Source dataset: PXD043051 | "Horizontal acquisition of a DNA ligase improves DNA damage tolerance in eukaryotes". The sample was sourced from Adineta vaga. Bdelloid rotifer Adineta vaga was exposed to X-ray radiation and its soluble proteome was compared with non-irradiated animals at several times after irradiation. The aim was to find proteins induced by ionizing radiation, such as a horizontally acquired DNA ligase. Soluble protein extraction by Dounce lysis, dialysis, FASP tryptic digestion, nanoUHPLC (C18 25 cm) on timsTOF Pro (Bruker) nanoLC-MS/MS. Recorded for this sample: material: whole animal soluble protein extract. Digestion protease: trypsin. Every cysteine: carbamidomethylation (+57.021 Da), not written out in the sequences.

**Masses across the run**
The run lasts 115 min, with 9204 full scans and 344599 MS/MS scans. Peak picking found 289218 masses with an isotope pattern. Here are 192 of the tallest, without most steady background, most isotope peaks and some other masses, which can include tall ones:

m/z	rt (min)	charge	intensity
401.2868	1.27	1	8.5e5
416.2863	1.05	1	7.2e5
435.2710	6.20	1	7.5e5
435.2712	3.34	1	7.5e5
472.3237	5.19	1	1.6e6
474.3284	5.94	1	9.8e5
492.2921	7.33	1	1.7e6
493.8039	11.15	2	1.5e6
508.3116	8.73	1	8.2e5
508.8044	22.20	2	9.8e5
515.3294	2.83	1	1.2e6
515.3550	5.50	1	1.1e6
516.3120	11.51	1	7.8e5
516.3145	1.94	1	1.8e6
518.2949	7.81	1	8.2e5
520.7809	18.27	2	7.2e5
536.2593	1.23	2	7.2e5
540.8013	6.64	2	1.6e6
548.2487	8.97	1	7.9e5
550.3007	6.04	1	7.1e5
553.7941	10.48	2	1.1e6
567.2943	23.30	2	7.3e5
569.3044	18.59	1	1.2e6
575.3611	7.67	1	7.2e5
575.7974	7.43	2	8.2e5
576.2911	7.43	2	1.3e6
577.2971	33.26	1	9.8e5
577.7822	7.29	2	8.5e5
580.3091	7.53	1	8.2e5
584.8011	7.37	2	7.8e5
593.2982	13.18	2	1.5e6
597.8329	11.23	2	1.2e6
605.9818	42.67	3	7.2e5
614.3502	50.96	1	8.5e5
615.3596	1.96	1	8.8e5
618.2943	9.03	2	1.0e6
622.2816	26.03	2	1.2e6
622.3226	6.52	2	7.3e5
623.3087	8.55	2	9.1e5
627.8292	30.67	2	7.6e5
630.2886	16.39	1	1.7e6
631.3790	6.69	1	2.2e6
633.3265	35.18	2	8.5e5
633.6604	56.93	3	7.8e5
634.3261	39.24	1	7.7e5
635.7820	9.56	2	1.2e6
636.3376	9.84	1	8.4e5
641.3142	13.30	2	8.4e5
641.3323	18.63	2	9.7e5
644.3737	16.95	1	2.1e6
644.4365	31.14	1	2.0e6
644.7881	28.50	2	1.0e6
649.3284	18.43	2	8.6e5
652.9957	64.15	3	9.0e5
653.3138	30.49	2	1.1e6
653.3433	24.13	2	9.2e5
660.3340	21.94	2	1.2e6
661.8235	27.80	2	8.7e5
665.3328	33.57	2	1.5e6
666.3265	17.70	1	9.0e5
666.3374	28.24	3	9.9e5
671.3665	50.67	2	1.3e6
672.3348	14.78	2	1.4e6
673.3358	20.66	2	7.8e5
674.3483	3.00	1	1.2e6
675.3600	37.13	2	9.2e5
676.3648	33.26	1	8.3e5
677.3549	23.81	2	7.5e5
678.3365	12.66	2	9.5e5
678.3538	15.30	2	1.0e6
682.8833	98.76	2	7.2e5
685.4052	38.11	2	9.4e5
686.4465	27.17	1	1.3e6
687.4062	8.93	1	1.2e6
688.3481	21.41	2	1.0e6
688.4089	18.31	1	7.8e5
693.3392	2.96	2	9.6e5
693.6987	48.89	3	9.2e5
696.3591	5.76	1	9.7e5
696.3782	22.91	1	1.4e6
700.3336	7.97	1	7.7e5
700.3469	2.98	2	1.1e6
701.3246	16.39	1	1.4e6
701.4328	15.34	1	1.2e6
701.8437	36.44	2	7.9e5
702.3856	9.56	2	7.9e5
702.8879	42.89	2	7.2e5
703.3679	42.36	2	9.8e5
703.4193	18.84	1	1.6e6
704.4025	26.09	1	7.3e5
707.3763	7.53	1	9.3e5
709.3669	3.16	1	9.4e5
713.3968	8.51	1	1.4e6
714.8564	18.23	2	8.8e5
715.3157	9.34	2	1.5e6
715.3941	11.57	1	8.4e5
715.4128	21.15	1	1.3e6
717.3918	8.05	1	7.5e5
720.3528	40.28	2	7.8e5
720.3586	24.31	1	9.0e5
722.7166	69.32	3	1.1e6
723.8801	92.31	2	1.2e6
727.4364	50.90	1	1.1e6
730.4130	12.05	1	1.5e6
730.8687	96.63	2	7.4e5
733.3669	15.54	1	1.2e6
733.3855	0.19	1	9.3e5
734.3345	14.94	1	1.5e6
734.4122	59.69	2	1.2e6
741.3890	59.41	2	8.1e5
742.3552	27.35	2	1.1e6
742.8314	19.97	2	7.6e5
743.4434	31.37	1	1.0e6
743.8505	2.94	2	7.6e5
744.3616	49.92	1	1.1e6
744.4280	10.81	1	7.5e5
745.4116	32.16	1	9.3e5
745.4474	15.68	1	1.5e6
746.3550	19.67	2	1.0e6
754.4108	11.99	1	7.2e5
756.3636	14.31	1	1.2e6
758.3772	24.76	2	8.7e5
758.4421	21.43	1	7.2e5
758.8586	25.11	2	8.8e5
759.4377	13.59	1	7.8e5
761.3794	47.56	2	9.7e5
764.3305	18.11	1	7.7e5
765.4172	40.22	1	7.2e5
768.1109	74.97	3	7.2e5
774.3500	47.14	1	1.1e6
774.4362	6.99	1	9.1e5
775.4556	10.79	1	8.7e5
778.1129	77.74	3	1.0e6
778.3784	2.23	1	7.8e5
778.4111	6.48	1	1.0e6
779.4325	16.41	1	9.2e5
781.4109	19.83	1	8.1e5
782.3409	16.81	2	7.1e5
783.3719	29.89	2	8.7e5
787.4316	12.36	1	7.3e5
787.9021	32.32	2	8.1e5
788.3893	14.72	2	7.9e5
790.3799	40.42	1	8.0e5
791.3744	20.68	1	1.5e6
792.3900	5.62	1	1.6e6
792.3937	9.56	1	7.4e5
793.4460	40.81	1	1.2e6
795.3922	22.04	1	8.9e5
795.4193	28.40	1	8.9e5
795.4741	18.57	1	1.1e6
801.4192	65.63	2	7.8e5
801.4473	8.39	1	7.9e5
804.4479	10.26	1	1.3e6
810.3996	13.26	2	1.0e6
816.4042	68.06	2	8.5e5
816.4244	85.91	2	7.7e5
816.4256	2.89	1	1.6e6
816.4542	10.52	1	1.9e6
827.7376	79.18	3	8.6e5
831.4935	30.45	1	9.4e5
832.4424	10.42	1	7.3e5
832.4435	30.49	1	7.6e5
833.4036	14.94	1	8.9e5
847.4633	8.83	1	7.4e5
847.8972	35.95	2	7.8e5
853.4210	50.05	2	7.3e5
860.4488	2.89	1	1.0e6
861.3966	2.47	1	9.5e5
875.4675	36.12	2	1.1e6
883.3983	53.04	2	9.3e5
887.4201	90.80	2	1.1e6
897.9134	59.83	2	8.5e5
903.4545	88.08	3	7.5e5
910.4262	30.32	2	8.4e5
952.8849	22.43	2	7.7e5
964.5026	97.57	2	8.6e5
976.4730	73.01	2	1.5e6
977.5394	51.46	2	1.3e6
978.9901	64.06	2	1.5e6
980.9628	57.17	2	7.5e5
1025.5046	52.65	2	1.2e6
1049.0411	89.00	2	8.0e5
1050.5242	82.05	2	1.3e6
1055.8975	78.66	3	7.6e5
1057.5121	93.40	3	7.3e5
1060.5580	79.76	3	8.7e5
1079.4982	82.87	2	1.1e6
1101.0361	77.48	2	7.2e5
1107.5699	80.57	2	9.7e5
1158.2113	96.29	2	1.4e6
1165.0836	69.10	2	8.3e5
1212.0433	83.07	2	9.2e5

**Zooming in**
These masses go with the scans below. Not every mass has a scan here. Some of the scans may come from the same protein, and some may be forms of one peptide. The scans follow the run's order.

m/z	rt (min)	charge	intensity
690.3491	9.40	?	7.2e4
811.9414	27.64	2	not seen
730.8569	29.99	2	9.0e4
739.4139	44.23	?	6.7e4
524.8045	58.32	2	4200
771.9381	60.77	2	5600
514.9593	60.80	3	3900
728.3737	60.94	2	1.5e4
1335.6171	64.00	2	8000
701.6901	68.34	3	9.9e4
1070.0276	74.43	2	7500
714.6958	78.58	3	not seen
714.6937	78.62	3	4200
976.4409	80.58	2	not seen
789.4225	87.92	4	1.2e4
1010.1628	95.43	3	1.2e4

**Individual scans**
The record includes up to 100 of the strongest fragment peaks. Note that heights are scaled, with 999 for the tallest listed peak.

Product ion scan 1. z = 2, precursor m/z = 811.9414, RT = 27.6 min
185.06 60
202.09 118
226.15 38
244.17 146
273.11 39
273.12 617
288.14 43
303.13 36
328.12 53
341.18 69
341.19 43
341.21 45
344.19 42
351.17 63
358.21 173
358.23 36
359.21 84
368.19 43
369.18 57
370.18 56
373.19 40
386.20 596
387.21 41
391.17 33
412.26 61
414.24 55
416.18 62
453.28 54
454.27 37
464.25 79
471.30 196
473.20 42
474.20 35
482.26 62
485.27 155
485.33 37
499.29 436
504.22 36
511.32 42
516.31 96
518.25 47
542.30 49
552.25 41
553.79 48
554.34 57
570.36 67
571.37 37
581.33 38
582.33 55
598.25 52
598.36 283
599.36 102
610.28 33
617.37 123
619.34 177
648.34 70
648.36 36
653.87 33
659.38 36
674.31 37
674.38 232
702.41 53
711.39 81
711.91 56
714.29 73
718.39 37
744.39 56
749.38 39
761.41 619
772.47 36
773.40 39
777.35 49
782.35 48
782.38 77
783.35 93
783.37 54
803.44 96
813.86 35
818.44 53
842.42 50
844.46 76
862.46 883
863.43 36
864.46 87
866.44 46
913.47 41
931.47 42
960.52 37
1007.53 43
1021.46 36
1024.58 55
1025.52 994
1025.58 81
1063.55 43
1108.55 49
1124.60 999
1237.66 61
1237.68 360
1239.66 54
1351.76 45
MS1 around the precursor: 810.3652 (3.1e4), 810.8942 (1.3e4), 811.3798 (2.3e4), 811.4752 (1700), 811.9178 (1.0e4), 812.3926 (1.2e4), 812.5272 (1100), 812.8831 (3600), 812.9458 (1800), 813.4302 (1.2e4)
Peak labels:
226.15,y2-H2O
244.17,y2
273.12,b3
358.21,a4
368.19,b4-H2O
369.18,b4-NH3
386.20,b4
412.26,y4-NH3
482.26,b5-NH3
499.29,b5
516.31,y5
553.79,y11-H2O++
581.33,b6-NH3
598.36,b6
599.36,y6-H2O
617.37,y6
619.34,y12++
674.38,y7
702.41,y14-H2O++
711.39,y14++
744.39,b7-NH3
761.41,b7
803.44,precursor-NH3++
844.46,b8-H2O
862.46,b8
931.47,b9-H2O
1007.53,y10-H2O
1025.52,y10
1124.60,y11
1237.68,y12
Possible peptides:
* SNALIVYTSGTSGKPK (confidence 0.75)
* other (confidence 0.25)

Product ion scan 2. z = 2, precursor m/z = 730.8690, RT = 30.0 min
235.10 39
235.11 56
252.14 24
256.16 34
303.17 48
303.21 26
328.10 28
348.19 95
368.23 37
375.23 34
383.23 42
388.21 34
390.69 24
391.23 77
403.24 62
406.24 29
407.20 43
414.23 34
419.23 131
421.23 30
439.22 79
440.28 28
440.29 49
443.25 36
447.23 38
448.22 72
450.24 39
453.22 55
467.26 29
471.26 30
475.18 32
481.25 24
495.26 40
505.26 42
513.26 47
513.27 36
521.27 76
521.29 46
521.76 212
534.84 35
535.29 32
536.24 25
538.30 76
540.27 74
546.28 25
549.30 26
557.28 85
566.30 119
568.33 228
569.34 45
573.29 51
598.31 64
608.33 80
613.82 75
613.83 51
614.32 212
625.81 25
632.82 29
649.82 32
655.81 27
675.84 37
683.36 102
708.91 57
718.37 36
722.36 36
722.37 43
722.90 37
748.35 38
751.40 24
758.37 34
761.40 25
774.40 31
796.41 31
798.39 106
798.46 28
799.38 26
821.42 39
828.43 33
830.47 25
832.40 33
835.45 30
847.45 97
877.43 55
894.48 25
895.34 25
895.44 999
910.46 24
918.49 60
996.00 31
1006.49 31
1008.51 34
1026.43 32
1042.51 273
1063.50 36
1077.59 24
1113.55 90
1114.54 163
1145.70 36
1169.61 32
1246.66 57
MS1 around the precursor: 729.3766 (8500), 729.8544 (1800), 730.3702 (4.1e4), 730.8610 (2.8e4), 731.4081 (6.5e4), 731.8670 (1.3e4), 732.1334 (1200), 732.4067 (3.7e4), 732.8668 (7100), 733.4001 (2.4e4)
Peak labels:
235.11,b2
303.21,y2
348.19,b3
390.69,y7-H2O++
391.23,a4
403.24,int. AIAF
419.23,b4
439.22,y8-H2O++
440.28,y3
448.22,y8++
521.76,y9++
538.30,a5
557.28,y10++
566.30,b5
568.33,y5
613.82,y11++
683.36,y6
722.36,precursor-NH3++
798.39,y7
877.43,y8-H2O
895.44,y8
1042.51,y9
1113.55,y10
Possible peptides:
* YAIAFPDDGAHKR (confidence 0.99)

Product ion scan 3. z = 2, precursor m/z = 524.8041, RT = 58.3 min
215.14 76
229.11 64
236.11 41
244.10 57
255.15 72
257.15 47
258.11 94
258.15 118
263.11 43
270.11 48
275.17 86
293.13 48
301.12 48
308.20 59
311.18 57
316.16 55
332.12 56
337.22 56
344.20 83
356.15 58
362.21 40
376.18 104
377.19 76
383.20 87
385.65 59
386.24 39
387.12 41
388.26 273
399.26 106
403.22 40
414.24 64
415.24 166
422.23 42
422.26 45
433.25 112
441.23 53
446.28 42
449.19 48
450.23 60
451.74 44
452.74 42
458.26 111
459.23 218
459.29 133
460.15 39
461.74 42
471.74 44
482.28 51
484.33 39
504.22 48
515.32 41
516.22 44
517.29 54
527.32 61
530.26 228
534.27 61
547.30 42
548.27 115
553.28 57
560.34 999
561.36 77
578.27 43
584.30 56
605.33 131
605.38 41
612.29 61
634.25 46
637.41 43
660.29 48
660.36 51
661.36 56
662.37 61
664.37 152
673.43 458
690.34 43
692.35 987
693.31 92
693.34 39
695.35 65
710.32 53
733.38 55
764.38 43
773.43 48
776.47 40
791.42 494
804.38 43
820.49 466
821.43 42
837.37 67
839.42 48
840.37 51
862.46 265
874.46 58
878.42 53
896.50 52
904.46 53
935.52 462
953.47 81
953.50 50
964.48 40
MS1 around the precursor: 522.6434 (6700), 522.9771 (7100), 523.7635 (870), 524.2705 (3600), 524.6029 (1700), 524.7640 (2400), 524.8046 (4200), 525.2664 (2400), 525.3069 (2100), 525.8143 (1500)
Peak labels:
229.11,b2
258.15,y2-NH3
275.17,y2
337.22,y6++
376.18,b3
388.26,y3
399.26,int. ITAI
433.25,int. FITA
459.29,y4
560.34,y5
661.36,b6
673.43,y6
820.49,y7
935.52,y8
Possible peptides:
* IDFITAIQK (confidence 0.99)

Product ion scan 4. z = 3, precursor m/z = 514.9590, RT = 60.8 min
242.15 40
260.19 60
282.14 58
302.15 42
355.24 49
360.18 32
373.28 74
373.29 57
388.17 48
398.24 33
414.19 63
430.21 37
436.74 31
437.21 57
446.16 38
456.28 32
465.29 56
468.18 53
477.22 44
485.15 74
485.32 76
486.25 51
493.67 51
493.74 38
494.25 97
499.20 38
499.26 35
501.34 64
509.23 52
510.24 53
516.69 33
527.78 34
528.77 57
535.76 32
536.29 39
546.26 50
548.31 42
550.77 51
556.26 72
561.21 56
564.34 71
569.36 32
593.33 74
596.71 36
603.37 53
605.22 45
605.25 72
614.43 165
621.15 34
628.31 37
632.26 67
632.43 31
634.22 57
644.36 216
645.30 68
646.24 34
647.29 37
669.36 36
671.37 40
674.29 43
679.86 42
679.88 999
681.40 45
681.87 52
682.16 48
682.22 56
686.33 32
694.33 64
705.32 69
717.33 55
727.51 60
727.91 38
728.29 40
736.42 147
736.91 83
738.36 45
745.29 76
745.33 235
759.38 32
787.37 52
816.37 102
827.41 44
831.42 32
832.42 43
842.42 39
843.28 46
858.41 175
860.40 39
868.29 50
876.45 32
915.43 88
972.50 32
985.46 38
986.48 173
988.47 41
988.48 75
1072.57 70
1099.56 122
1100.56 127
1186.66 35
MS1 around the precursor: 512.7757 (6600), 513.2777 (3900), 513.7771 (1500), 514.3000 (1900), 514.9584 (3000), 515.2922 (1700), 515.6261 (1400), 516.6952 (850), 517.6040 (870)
Peak labels:
260.19,y2
355.24,int. ILQ
373.28,y3
501.34,y4
561.21,int. CRDE
564.34,y9++
614.43,y5
644.36,y10++
671.37,y11-NH3++
679.88,y11++
727.51,y6
727.91,y12-NH3++
736.42,y12++
816.37,b7
Possible peptides:
* ALACRDEILQLIK (confidence 0.99)

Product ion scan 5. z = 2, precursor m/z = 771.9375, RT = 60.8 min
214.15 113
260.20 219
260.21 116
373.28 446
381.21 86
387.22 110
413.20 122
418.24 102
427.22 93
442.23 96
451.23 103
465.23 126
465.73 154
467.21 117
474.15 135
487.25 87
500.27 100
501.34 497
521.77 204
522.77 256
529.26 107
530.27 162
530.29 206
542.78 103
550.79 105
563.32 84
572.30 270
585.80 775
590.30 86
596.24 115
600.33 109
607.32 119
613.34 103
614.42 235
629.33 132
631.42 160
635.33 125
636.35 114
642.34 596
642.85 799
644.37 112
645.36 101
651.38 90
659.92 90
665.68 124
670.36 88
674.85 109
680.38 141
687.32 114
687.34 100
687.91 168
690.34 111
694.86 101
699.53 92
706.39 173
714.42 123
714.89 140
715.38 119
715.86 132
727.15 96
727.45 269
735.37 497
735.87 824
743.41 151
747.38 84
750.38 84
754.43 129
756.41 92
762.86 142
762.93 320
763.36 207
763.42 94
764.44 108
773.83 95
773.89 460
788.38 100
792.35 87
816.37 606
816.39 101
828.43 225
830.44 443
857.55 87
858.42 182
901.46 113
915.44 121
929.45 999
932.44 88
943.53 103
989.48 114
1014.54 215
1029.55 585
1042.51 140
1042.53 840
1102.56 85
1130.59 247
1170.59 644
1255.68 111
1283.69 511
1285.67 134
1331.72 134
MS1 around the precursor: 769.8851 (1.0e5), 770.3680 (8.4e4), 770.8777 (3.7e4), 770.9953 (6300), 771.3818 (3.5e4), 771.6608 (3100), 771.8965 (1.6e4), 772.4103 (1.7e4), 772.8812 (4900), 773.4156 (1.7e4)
The same neutral mass as scan 4, in a different charge state and at about the same time. Shared peaks include scan 4's b7, y2, y3, y4 and y5.
Peak labels:
260.20,y2
373.28,y3
465.23,b8++
501.34,y4
521.77,b9++
572.30,b5
585.80,b10++
614.42,y5
642.34,b11++
642.85,b11++ iso1
687.32,b6
762.93,precursor-H2O++
763.42,precursor-NH3++
788.38,a7
816.37,b7
901.46,a8
929.45,b8
1014.54,a9
1042.53,b9
1170.59,b10
1255.68,a11
1283.69,b11
Possible peptides:
* ALACRDEILQLIK (confidence 0.99)

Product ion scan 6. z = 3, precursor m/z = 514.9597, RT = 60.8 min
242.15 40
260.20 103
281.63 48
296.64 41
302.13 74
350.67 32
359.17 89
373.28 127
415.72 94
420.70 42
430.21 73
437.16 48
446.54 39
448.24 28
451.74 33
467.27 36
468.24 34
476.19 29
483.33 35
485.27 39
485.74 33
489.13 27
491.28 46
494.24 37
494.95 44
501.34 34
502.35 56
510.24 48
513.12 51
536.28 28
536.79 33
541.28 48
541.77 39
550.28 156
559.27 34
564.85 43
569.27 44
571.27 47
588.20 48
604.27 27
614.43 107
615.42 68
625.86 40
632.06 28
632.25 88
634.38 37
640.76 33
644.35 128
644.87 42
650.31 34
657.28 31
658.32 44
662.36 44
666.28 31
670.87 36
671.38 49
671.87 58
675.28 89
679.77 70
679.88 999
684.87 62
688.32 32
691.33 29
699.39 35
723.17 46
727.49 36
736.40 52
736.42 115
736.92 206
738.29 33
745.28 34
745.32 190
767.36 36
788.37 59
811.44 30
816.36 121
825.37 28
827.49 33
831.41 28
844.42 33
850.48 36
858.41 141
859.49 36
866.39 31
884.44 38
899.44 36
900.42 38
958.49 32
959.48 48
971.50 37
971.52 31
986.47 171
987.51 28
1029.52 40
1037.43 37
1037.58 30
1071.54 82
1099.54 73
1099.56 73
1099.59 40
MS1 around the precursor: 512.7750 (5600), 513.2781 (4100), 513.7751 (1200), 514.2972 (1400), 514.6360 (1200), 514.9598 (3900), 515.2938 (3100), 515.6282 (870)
Same precursor as scan 4 and at about the same time. Recurring here: scan 4's y2, y3, y4, y5, y6, y10++, y11++ and y12++.
Peak labels:
260.20,y2
373.28,y3
483.33,y4-H2O
491.28,y12+++
501.34,y4
614.43,y5
644.35,y10++
670.87,y11-H2O++
679.88,y11++
727.49,y6
736.42,y12++
788.37,a7
816.36,b7
Possible peptides:
* ALACRDEILQLIK (confidence 0.99)

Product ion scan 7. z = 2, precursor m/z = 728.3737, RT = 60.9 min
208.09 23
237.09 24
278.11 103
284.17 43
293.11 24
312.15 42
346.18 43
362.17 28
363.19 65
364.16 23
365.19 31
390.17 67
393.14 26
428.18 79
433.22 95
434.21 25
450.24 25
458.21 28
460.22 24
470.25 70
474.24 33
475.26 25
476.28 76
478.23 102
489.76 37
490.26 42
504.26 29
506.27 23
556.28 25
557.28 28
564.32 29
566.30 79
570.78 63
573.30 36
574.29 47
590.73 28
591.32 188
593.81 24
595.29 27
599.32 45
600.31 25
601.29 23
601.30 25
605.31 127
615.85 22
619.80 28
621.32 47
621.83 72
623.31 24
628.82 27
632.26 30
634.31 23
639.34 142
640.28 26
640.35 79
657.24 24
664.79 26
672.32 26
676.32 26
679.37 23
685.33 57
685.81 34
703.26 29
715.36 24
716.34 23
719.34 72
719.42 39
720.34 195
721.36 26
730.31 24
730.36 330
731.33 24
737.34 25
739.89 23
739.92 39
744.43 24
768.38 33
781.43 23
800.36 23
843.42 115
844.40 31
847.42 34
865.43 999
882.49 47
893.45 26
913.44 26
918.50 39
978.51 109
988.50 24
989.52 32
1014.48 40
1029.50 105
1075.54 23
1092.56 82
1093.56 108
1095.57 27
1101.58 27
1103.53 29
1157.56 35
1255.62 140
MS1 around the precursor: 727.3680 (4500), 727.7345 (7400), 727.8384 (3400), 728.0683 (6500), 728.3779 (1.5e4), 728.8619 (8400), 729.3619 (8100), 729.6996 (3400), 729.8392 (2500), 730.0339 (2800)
Peak labels:
278.11,int. YN
293.11,int. EY
346.18,b3-H2O
363.19,y3
390.17,int. PEY
433.22,y7++
450.24,a4
460.22,b4-H2O
476.28,y4
478.23,b4
489.76,y8++
490.26,y8++ iso1
573.30,b5-H2O
574.29,b5-NH3
591.32,b5
619.80,y10-NH3++
621.32,y5-H2O
639.34,y5
768.38,y6
847.42,y7-H2O
865.43,y7
978.51,y8
1075.54,b9-H2O
1092.56,y9
1093.56,b9
1255.62,y10
Possible peptides:
* TVYNLPEYLTDK (confidence 0.99)

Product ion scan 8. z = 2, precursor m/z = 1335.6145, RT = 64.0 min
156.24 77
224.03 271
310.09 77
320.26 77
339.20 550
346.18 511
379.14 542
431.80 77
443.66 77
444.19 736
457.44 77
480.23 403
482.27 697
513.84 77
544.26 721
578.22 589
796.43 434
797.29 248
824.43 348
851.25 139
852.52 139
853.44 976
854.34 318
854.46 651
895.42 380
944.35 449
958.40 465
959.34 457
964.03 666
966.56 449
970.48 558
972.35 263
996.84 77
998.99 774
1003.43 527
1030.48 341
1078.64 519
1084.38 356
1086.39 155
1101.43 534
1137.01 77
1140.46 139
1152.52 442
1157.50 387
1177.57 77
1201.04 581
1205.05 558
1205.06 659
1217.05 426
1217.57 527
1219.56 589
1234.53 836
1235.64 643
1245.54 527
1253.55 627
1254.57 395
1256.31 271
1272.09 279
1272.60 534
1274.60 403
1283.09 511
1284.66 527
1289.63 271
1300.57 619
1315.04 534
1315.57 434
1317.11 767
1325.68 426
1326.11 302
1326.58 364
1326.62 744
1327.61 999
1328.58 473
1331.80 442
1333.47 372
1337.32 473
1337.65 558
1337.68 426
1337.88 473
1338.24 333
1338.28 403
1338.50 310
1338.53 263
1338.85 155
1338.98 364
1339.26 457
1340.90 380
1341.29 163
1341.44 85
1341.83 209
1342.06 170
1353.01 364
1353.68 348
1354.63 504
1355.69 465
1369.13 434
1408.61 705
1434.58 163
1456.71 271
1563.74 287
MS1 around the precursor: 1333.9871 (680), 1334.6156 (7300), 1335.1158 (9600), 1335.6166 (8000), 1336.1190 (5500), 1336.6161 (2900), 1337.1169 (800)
Peak labels: no ion series assigned
Possible peptides: no peptide assigned

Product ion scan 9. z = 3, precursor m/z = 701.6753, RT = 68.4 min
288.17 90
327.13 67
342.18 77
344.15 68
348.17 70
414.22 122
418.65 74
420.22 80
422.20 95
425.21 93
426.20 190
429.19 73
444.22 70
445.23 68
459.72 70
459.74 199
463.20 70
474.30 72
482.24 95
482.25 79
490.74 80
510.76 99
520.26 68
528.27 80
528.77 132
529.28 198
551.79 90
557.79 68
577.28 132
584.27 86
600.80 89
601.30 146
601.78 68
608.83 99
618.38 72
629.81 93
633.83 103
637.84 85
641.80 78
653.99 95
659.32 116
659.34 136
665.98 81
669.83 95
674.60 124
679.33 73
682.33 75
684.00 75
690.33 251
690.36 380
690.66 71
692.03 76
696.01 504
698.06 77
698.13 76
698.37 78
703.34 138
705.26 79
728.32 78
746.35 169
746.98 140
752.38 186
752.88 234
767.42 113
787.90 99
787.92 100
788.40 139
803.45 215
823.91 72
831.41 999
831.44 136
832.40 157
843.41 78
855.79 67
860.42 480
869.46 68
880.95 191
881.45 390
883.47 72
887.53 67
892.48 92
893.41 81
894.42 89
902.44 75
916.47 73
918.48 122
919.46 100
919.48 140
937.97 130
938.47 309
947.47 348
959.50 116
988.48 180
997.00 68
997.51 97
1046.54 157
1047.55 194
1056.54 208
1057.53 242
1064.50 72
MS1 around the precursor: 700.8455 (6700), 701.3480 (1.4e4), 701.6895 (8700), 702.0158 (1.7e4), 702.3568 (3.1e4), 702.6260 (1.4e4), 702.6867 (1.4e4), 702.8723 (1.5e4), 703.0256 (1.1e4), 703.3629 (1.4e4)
Peak labels:
342.18,b4
420.22,y3
520.26,b11++
528.27,b6
529.28,b6 iso1
600.80,y10++
601.30,y10++ iso1
669.83,y12-H2O++
728.32,y6-H2O
746.35,y6
752.38,y13++
752.88,y13++ iso1
787.90,y14++
788.40,y14++ iso1
831.41,y15++
880.95,y16++
881.45,y16++ iso1
893.41,y7
894.42,y7 iso1
937.97,y17++
938.47,y17++ iso1
988.48,y8-H2O
Possible peptides:
* GAVNVSAFVGHGIFPNDSWK at M+1 (confidence 0.15)
* GAVN[Deamidated]VSAFVGHGIFPNDSWK (confidence 0.10)
* other (confidence 0.75)

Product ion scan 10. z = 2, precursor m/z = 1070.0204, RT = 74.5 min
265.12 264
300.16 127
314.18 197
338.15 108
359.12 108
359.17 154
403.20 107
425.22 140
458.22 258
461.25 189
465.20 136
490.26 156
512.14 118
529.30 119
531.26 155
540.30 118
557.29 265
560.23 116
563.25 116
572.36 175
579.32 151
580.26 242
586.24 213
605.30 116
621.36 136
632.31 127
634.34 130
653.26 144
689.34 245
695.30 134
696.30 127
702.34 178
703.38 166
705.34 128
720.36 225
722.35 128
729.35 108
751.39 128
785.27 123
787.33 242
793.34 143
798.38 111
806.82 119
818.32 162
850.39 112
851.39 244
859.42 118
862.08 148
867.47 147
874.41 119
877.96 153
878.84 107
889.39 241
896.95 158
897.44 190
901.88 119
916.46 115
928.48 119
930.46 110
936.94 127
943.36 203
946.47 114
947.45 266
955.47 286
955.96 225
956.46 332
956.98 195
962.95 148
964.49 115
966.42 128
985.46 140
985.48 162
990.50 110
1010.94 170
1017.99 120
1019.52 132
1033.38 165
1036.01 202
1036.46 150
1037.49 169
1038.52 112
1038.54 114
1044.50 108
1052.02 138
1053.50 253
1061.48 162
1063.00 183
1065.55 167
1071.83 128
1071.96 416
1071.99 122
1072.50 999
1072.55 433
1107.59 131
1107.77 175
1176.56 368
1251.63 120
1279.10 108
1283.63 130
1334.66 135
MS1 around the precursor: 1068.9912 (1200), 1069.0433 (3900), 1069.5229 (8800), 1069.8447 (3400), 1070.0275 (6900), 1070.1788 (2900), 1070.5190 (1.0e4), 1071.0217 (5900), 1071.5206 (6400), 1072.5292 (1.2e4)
Peak labels: no ion series assigned
Possible peptides: unknown
Part of the spectrum fits: AVVGETYMLTQDEELWQK (2+), giving y3 461.25, b6 557.29, y5 703.38, b7 720.36, b8 851.39, b9 964.49, y9 1176.56

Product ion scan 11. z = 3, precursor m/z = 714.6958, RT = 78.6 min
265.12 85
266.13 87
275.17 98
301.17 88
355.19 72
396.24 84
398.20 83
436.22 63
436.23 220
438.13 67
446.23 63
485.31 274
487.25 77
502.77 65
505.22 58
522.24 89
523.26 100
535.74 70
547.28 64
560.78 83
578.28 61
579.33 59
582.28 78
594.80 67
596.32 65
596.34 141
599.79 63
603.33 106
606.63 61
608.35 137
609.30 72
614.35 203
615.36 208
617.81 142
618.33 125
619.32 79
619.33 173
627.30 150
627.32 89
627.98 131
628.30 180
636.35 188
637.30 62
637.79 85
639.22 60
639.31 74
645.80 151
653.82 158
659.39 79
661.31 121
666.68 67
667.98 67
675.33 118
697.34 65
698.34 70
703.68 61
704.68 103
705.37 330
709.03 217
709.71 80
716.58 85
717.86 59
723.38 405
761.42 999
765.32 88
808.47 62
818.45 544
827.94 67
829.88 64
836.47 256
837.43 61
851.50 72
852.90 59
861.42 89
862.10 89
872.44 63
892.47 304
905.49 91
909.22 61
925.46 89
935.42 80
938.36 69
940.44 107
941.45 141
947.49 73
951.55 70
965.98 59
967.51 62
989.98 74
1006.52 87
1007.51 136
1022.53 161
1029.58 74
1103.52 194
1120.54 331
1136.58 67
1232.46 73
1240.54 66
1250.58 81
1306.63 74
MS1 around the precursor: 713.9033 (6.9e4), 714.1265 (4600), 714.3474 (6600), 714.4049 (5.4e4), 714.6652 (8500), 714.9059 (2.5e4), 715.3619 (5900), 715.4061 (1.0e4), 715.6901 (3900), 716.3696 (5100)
Peak labels:
275.17,y3
485.31,y5
502.77,b10-H2O++
523.26,b6
560.78,y10++
596.34,y6-H2O
608.35,a7
614.35,y6
618.33,b7-H2O
636.35,b7
653.82,y11++
705.37,b8-H2O
709.03,precursor-NH3+++
723.38,b8
761.42,y7
808.47,a9
818.45,b9-H2O
836.47,b9
837.43,y15-NH3++
872.44,y16-H2O++
892.47,y8
925.46,b17-H2O++
965.98,y18-NH3++
989.98,b19-NH3++
1006.52,y9
1022.53,b10
1103.52,y10-NH3
1120.54,y10
1136.58,b11
1306.63,y11
Possible peptides:
* GHSVAALSLWNNMFEPIGAK (confidence 0.99)

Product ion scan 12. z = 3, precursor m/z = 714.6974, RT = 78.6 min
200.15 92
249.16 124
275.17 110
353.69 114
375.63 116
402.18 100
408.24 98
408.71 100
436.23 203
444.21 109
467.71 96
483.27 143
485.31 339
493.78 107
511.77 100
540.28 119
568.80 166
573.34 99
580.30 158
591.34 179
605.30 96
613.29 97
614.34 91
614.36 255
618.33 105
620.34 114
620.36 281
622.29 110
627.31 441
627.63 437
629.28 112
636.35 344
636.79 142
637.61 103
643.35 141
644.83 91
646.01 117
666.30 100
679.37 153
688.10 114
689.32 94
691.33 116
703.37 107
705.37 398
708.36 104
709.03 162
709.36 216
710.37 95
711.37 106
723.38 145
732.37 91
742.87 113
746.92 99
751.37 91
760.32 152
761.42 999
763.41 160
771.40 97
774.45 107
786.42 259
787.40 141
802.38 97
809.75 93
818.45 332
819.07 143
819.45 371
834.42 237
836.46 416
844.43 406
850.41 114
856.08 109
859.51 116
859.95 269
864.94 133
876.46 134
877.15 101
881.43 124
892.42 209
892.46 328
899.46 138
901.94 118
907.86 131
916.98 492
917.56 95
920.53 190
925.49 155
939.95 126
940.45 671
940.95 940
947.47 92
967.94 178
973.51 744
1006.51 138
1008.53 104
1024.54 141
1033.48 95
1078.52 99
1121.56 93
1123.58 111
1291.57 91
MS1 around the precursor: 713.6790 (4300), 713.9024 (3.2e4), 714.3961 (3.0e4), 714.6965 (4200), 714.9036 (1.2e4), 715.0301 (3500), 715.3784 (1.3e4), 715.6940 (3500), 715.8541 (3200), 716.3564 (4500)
The same precursor as scan 11 and at about the same time. Recurring here: scan 11's b8, b9, y3, y5, y6, y7, y8 and y9.
Peak labels:
275.17,y3
485.31,y5
511.77,b10++
568.80,b11++
614.36,y6
618.33,b7-H2O
636.35,b7
691.33,b13++
705.37,b8-H2O
709.03,precursor-NH3+++
723.38,b8
761.42,y7
818.45,b9-H2O
836.46,b9
892.46,y8
1006.51,y9
Possible peptides:
* GHSVAALSLWNNMFEPIGAK (confidence 0.99)

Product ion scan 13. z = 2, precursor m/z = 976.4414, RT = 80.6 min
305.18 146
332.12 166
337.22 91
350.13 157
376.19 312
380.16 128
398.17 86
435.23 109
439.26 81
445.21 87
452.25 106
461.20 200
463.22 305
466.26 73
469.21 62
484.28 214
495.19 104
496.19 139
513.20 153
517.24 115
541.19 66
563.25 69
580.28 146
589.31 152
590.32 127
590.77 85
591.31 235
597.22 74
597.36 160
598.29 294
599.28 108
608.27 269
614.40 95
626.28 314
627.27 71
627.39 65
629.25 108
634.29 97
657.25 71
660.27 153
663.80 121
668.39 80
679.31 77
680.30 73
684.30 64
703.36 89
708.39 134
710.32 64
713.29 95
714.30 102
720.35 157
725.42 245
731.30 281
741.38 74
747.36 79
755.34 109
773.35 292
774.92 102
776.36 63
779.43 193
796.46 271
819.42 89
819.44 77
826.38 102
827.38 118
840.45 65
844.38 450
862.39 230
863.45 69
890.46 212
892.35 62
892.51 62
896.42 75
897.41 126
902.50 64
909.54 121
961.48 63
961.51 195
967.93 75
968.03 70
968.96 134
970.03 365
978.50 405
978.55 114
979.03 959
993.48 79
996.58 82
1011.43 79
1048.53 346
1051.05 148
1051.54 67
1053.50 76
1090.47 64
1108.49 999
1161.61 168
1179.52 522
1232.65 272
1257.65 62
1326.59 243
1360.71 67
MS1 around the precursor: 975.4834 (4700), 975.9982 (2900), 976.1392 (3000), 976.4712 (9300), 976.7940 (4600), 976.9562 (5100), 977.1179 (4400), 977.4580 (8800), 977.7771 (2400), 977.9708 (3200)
Peak labels:
305.18,y3
332.12,int. DFS-H2O
350.13,int. DFS
376.19,b3
380.16,int. FSY-H2O
398.17,int. FSY
435.23,y4-NH3
445.21,b4-H2O
452.25,y4
463.22,b4
469.21,int. SYFA
513.20,int. DFSY
589.31,y5
598.29,a5
608.27,b5-H2O
626.28,b5
663.80,y11++
755.34,b6-H2O
773.35,b6
826.38,b7-H2O
844.38,b7
862.39,y14++
896.42,y7
967.93,precursor-NH3++
1011.43,y8
1090.47,y9-H2O
1108.49,y9
1179.52,y10
1326.59,y11
Possible peptides:
* IDFSYFAPDCFHFSAK (confidence 0.99)

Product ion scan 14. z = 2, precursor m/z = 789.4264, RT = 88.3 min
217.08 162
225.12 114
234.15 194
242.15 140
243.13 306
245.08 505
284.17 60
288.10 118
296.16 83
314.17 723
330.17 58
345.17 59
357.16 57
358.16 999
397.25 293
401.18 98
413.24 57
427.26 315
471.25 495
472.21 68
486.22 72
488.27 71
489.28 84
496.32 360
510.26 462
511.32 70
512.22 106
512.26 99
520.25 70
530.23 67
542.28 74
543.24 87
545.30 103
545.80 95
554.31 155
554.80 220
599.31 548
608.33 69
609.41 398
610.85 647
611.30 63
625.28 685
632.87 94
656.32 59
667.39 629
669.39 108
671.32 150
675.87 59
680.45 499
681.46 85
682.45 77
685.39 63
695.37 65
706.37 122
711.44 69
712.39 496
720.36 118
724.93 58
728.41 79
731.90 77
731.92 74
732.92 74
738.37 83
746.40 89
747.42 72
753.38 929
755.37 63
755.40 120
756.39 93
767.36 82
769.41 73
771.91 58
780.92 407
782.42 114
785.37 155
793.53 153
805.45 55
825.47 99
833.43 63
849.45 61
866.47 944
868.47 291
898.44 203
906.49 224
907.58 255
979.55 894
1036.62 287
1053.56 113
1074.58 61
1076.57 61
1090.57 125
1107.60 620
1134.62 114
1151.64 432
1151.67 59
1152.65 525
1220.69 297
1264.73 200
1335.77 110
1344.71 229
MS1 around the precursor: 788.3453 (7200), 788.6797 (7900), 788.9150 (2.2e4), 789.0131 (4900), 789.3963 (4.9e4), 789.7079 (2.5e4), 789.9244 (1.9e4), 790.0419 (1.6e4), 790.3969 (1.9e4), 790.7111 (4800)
Peak labels:
217.08,a2
225.12,int. EI-H2O
234.15,y2
242.15,int. LQ
243.13,int. EI
245.08,b2
330.17,a3
345.17,y3-H2O
358.16,b3
471.25,b4
510.26,y4
545.30,y9-H2O++
545.80,y9-NH3++
554.31,y9++
599.31,b5
608.33,b10++
610.85,y10++
625.28,y5
667.39,y11++
695.37,b6-NH3
712.39,b6
731.92,y12++
753.38,y6
780.92,precursor-NH3++
825.47,b7
849.45,y7-NH3
866.47,y7
979.55,y8
1090.57,y9-NH3
1107.60,y9
1220.69,y10
1344.71,b11
Possible peptides:
* DEILQLIKDFESK (confidence 0.99)

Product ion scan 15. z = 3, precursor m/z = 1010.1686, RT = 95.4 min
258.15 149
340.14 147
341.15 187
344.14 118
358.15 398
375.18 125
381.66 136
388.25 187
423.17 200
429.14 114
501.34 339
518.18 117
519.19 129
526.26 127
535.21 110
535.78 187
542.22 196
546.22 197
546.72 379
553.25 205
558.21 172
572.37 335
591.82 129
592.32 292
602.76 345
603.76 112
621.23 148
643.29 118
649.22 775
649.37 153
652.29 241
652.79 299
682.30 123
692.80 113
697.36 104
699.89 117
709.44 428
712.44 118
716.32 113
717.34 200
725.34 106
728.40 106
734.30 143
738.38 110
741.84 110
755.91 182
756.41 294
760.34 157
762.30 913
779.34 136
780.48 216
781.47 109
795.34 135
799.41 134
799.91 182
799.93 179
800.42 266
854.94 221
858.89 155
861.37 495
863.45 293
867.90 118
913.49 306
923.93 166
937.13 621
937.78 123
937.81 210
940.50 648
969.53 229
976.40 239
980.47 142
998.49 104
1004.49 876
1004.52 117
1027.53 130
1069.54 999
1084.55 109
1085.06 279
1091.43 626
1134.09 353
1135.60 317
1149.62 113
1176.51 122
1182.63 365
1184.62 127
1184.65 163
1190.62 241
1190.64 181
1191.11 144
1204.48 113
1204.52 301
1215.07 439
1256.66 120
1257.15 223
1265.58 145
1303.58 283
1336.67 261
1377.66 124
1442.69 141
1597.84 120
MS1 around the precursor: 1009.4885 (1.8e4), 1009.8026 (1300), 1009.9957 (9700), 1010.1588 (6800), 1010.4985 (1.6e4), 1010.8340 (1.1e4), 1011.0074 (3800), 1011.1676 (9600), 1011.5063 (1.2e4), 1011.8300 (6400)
Peak labels:
258.15,y2-NH3
340.14,b3-H2O
344.14,int. DDL
358.15,b3
381.66,b6++
388.25,y3
501.34,y4
518.18,b4
526.26,y9-H2O++
542.22,int. HCMI
546.22,b9++
572.37,y5
591.82,y10++
602.76,b10++
621.23,a5
643.29,b11-H2O++
649.22,b5
652.29,b11++
652.79,b11++ iso1
709.44,y6
716.32,b12++
755.91,y14++
756.41,y14++ iso1
762.30,b6
779.34,b14-H2O++
780.48,y7
799.41,y15++
799.91,y15++ iso1
854.94,y16-NH3++
858.89,b16-NH3++
861.37,b7
863.45,y16++
923.93,b17++
940.50,y8
969.53,y18++
976.40,b8
980.47,b18++
1004.49,precursor-NH3+++
1069.54,y9
1084.55,y20++
1085.06,y20++ iso1
1091.43,b9
1134.09,y21++
1176.51,a10
1182.63,y10
1190.62,y22++
1204.52,b10
1303.58,b11
1377.66,b25++
1597.84,y15
Possible peptides:
* GYHCMIVDDLVQSGGTIIECAHALLQK (confidence 0.99)

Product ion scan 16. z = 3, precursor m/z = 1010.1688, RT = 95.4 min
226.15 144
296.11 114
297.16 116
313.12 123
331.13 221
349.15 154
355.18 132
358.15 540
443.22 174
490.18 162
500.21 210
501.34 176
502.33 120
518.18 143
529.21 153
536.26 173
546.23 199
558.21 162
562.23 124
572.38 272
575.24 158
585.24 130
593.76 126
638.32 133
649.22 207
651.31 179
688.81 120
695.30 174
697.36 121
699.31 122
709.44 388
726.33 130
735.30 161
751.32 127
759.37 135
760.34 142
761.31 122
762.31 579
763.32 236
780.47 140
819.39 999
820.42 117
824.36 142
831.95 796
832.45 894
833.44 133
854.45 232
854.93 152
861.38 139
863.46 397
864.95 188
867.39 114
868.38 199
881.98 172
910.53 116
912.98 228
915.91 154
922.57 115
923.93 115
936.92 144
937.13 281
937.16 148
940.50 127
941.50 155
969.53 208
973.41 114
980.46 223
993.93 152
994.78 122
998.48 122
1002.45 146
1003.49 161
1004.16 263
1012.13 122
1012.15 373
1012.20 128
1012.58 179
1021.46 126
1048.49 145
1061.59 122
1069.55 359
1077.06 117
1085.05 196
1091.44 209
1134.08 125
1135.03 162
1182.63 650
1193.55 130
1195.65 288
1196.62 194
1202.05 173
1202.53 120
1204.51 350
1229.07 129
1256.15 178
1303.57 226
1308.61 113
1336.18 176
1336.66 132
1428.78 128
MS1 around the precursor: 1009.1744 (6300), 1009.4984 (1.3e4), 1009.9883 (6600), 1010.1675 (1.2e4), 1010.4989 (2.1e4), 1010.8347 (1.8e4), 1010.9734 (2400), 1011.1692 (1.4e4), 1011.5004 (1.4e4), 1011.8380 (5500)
The same precursor as scan 15 and at about the same time. Shared peaks include that scan's y6, y7, y8, y9, y10, y16++, y18++ and y21++.
Peak labels:
358.15,b3
501.34,y4
518.18,b4
546.23,b9++
572.38,y5
593.76,b10-H2O++
649.22,b5
709.44,y6
751.32,b13-NH3++
762.31,b6
780.47,y7
854.45,y16-H2O++
854.93,y16-NH3++
861.38,b7
863.46,y16++
867.39,b16++
912.98,y17++
923.93,b17++
940.50,y8
969.53,y18++
980.46,b18++
1004.16,precursor-H2O+++
1069.55,y9
1091.44,b9
1134.08,y21++
1182.63,y10
1204.51,b10
1229.07,b22++
1256.15,y23++
1303.57,b11
1336.18,y24++
Possible peptides:
* GYHCMIVDDLVQSGGTIIECAHALLQK (confidence 0.99)

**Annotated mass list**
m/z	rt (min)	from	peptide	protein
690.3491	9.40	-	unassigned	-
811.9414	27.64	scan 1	SNALIVYTSGTSGKPK (uncertain)	-
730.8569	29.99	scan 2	YAIAFPDDGAHKR	valine--tRNA ligase (A0A814VJG5)
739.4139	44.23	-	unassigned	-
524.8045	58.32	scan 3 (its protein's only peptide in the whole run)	IDFITAIQK	Secreted protein (A0A813SBQ4) (rests on one peptide)
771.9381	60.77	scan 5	ALACRDEILQLIK	K Homology domain-containing protein (A0A813PVJ5)
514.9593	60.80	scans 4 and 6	ALACRDEILQLIK	K Homology domain-containing protein (A0A813PVJ5)
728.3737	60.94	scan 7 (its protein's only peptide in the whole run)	TVYNLPEYLTDK	Uncharacterized protein (A0A813Q973) (rests on one peptide)
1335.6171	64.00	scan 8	unassigned	-
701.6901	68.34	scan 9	GAVNVSAFVGHGIFPNDSWK at M+1 (only a guess)	a variant or close relative of valine--tRNA ligase (A0A814VJG5), if the peptide is right
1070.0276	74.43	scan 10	unassigned	-
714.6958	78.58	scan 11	GHSVAALSLWNNMFEPIGAK	Phospholipase B1, membrane-associated (A0A814SE96)
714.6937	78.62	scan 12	GHSVAALSLWNNMFEPIGAK	Phospholipase B1, membrane-associated (A0A814SE96)
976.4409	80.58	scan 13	IDFSYFAPDCFHFSAK	Phospholipase B1, membrane-associated (A0A814SE96)
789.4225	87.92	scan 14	DEILQLIKDFESK	K Homology domain-containing protein (A0A813PVJ5)
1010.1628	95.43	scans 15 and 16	GYHCMIVDDLVQSGGTIIECAHALLQK	a variant or close relative of valine--tRNA ligase (A0A814VJG5)

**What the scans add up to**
- Scans 2, 15 and 16: 2 peptides of valine--tRNA ligase (JYZ213_LOCUS26192, A0A814VJG5, Adineta steineri) or of its close relatives. Scan 9 may belong here too.
- Scans 4, 5, 6 and 14: 2 peptides of K Homology domain-containing protein (EDS130_LOCUS2553, A0A813PVJ5, Adineta ricciae). These scans cover residues 1040-1057 of its 1258 residues.
- Scans 11, 12 and 13: 2 peptides of Phospholipase B1, membrane-associated (EDS130_LOCUS30693, A0A814SE96, Adineta ricciae). These scans cover residues 342-377 of its 408 residues.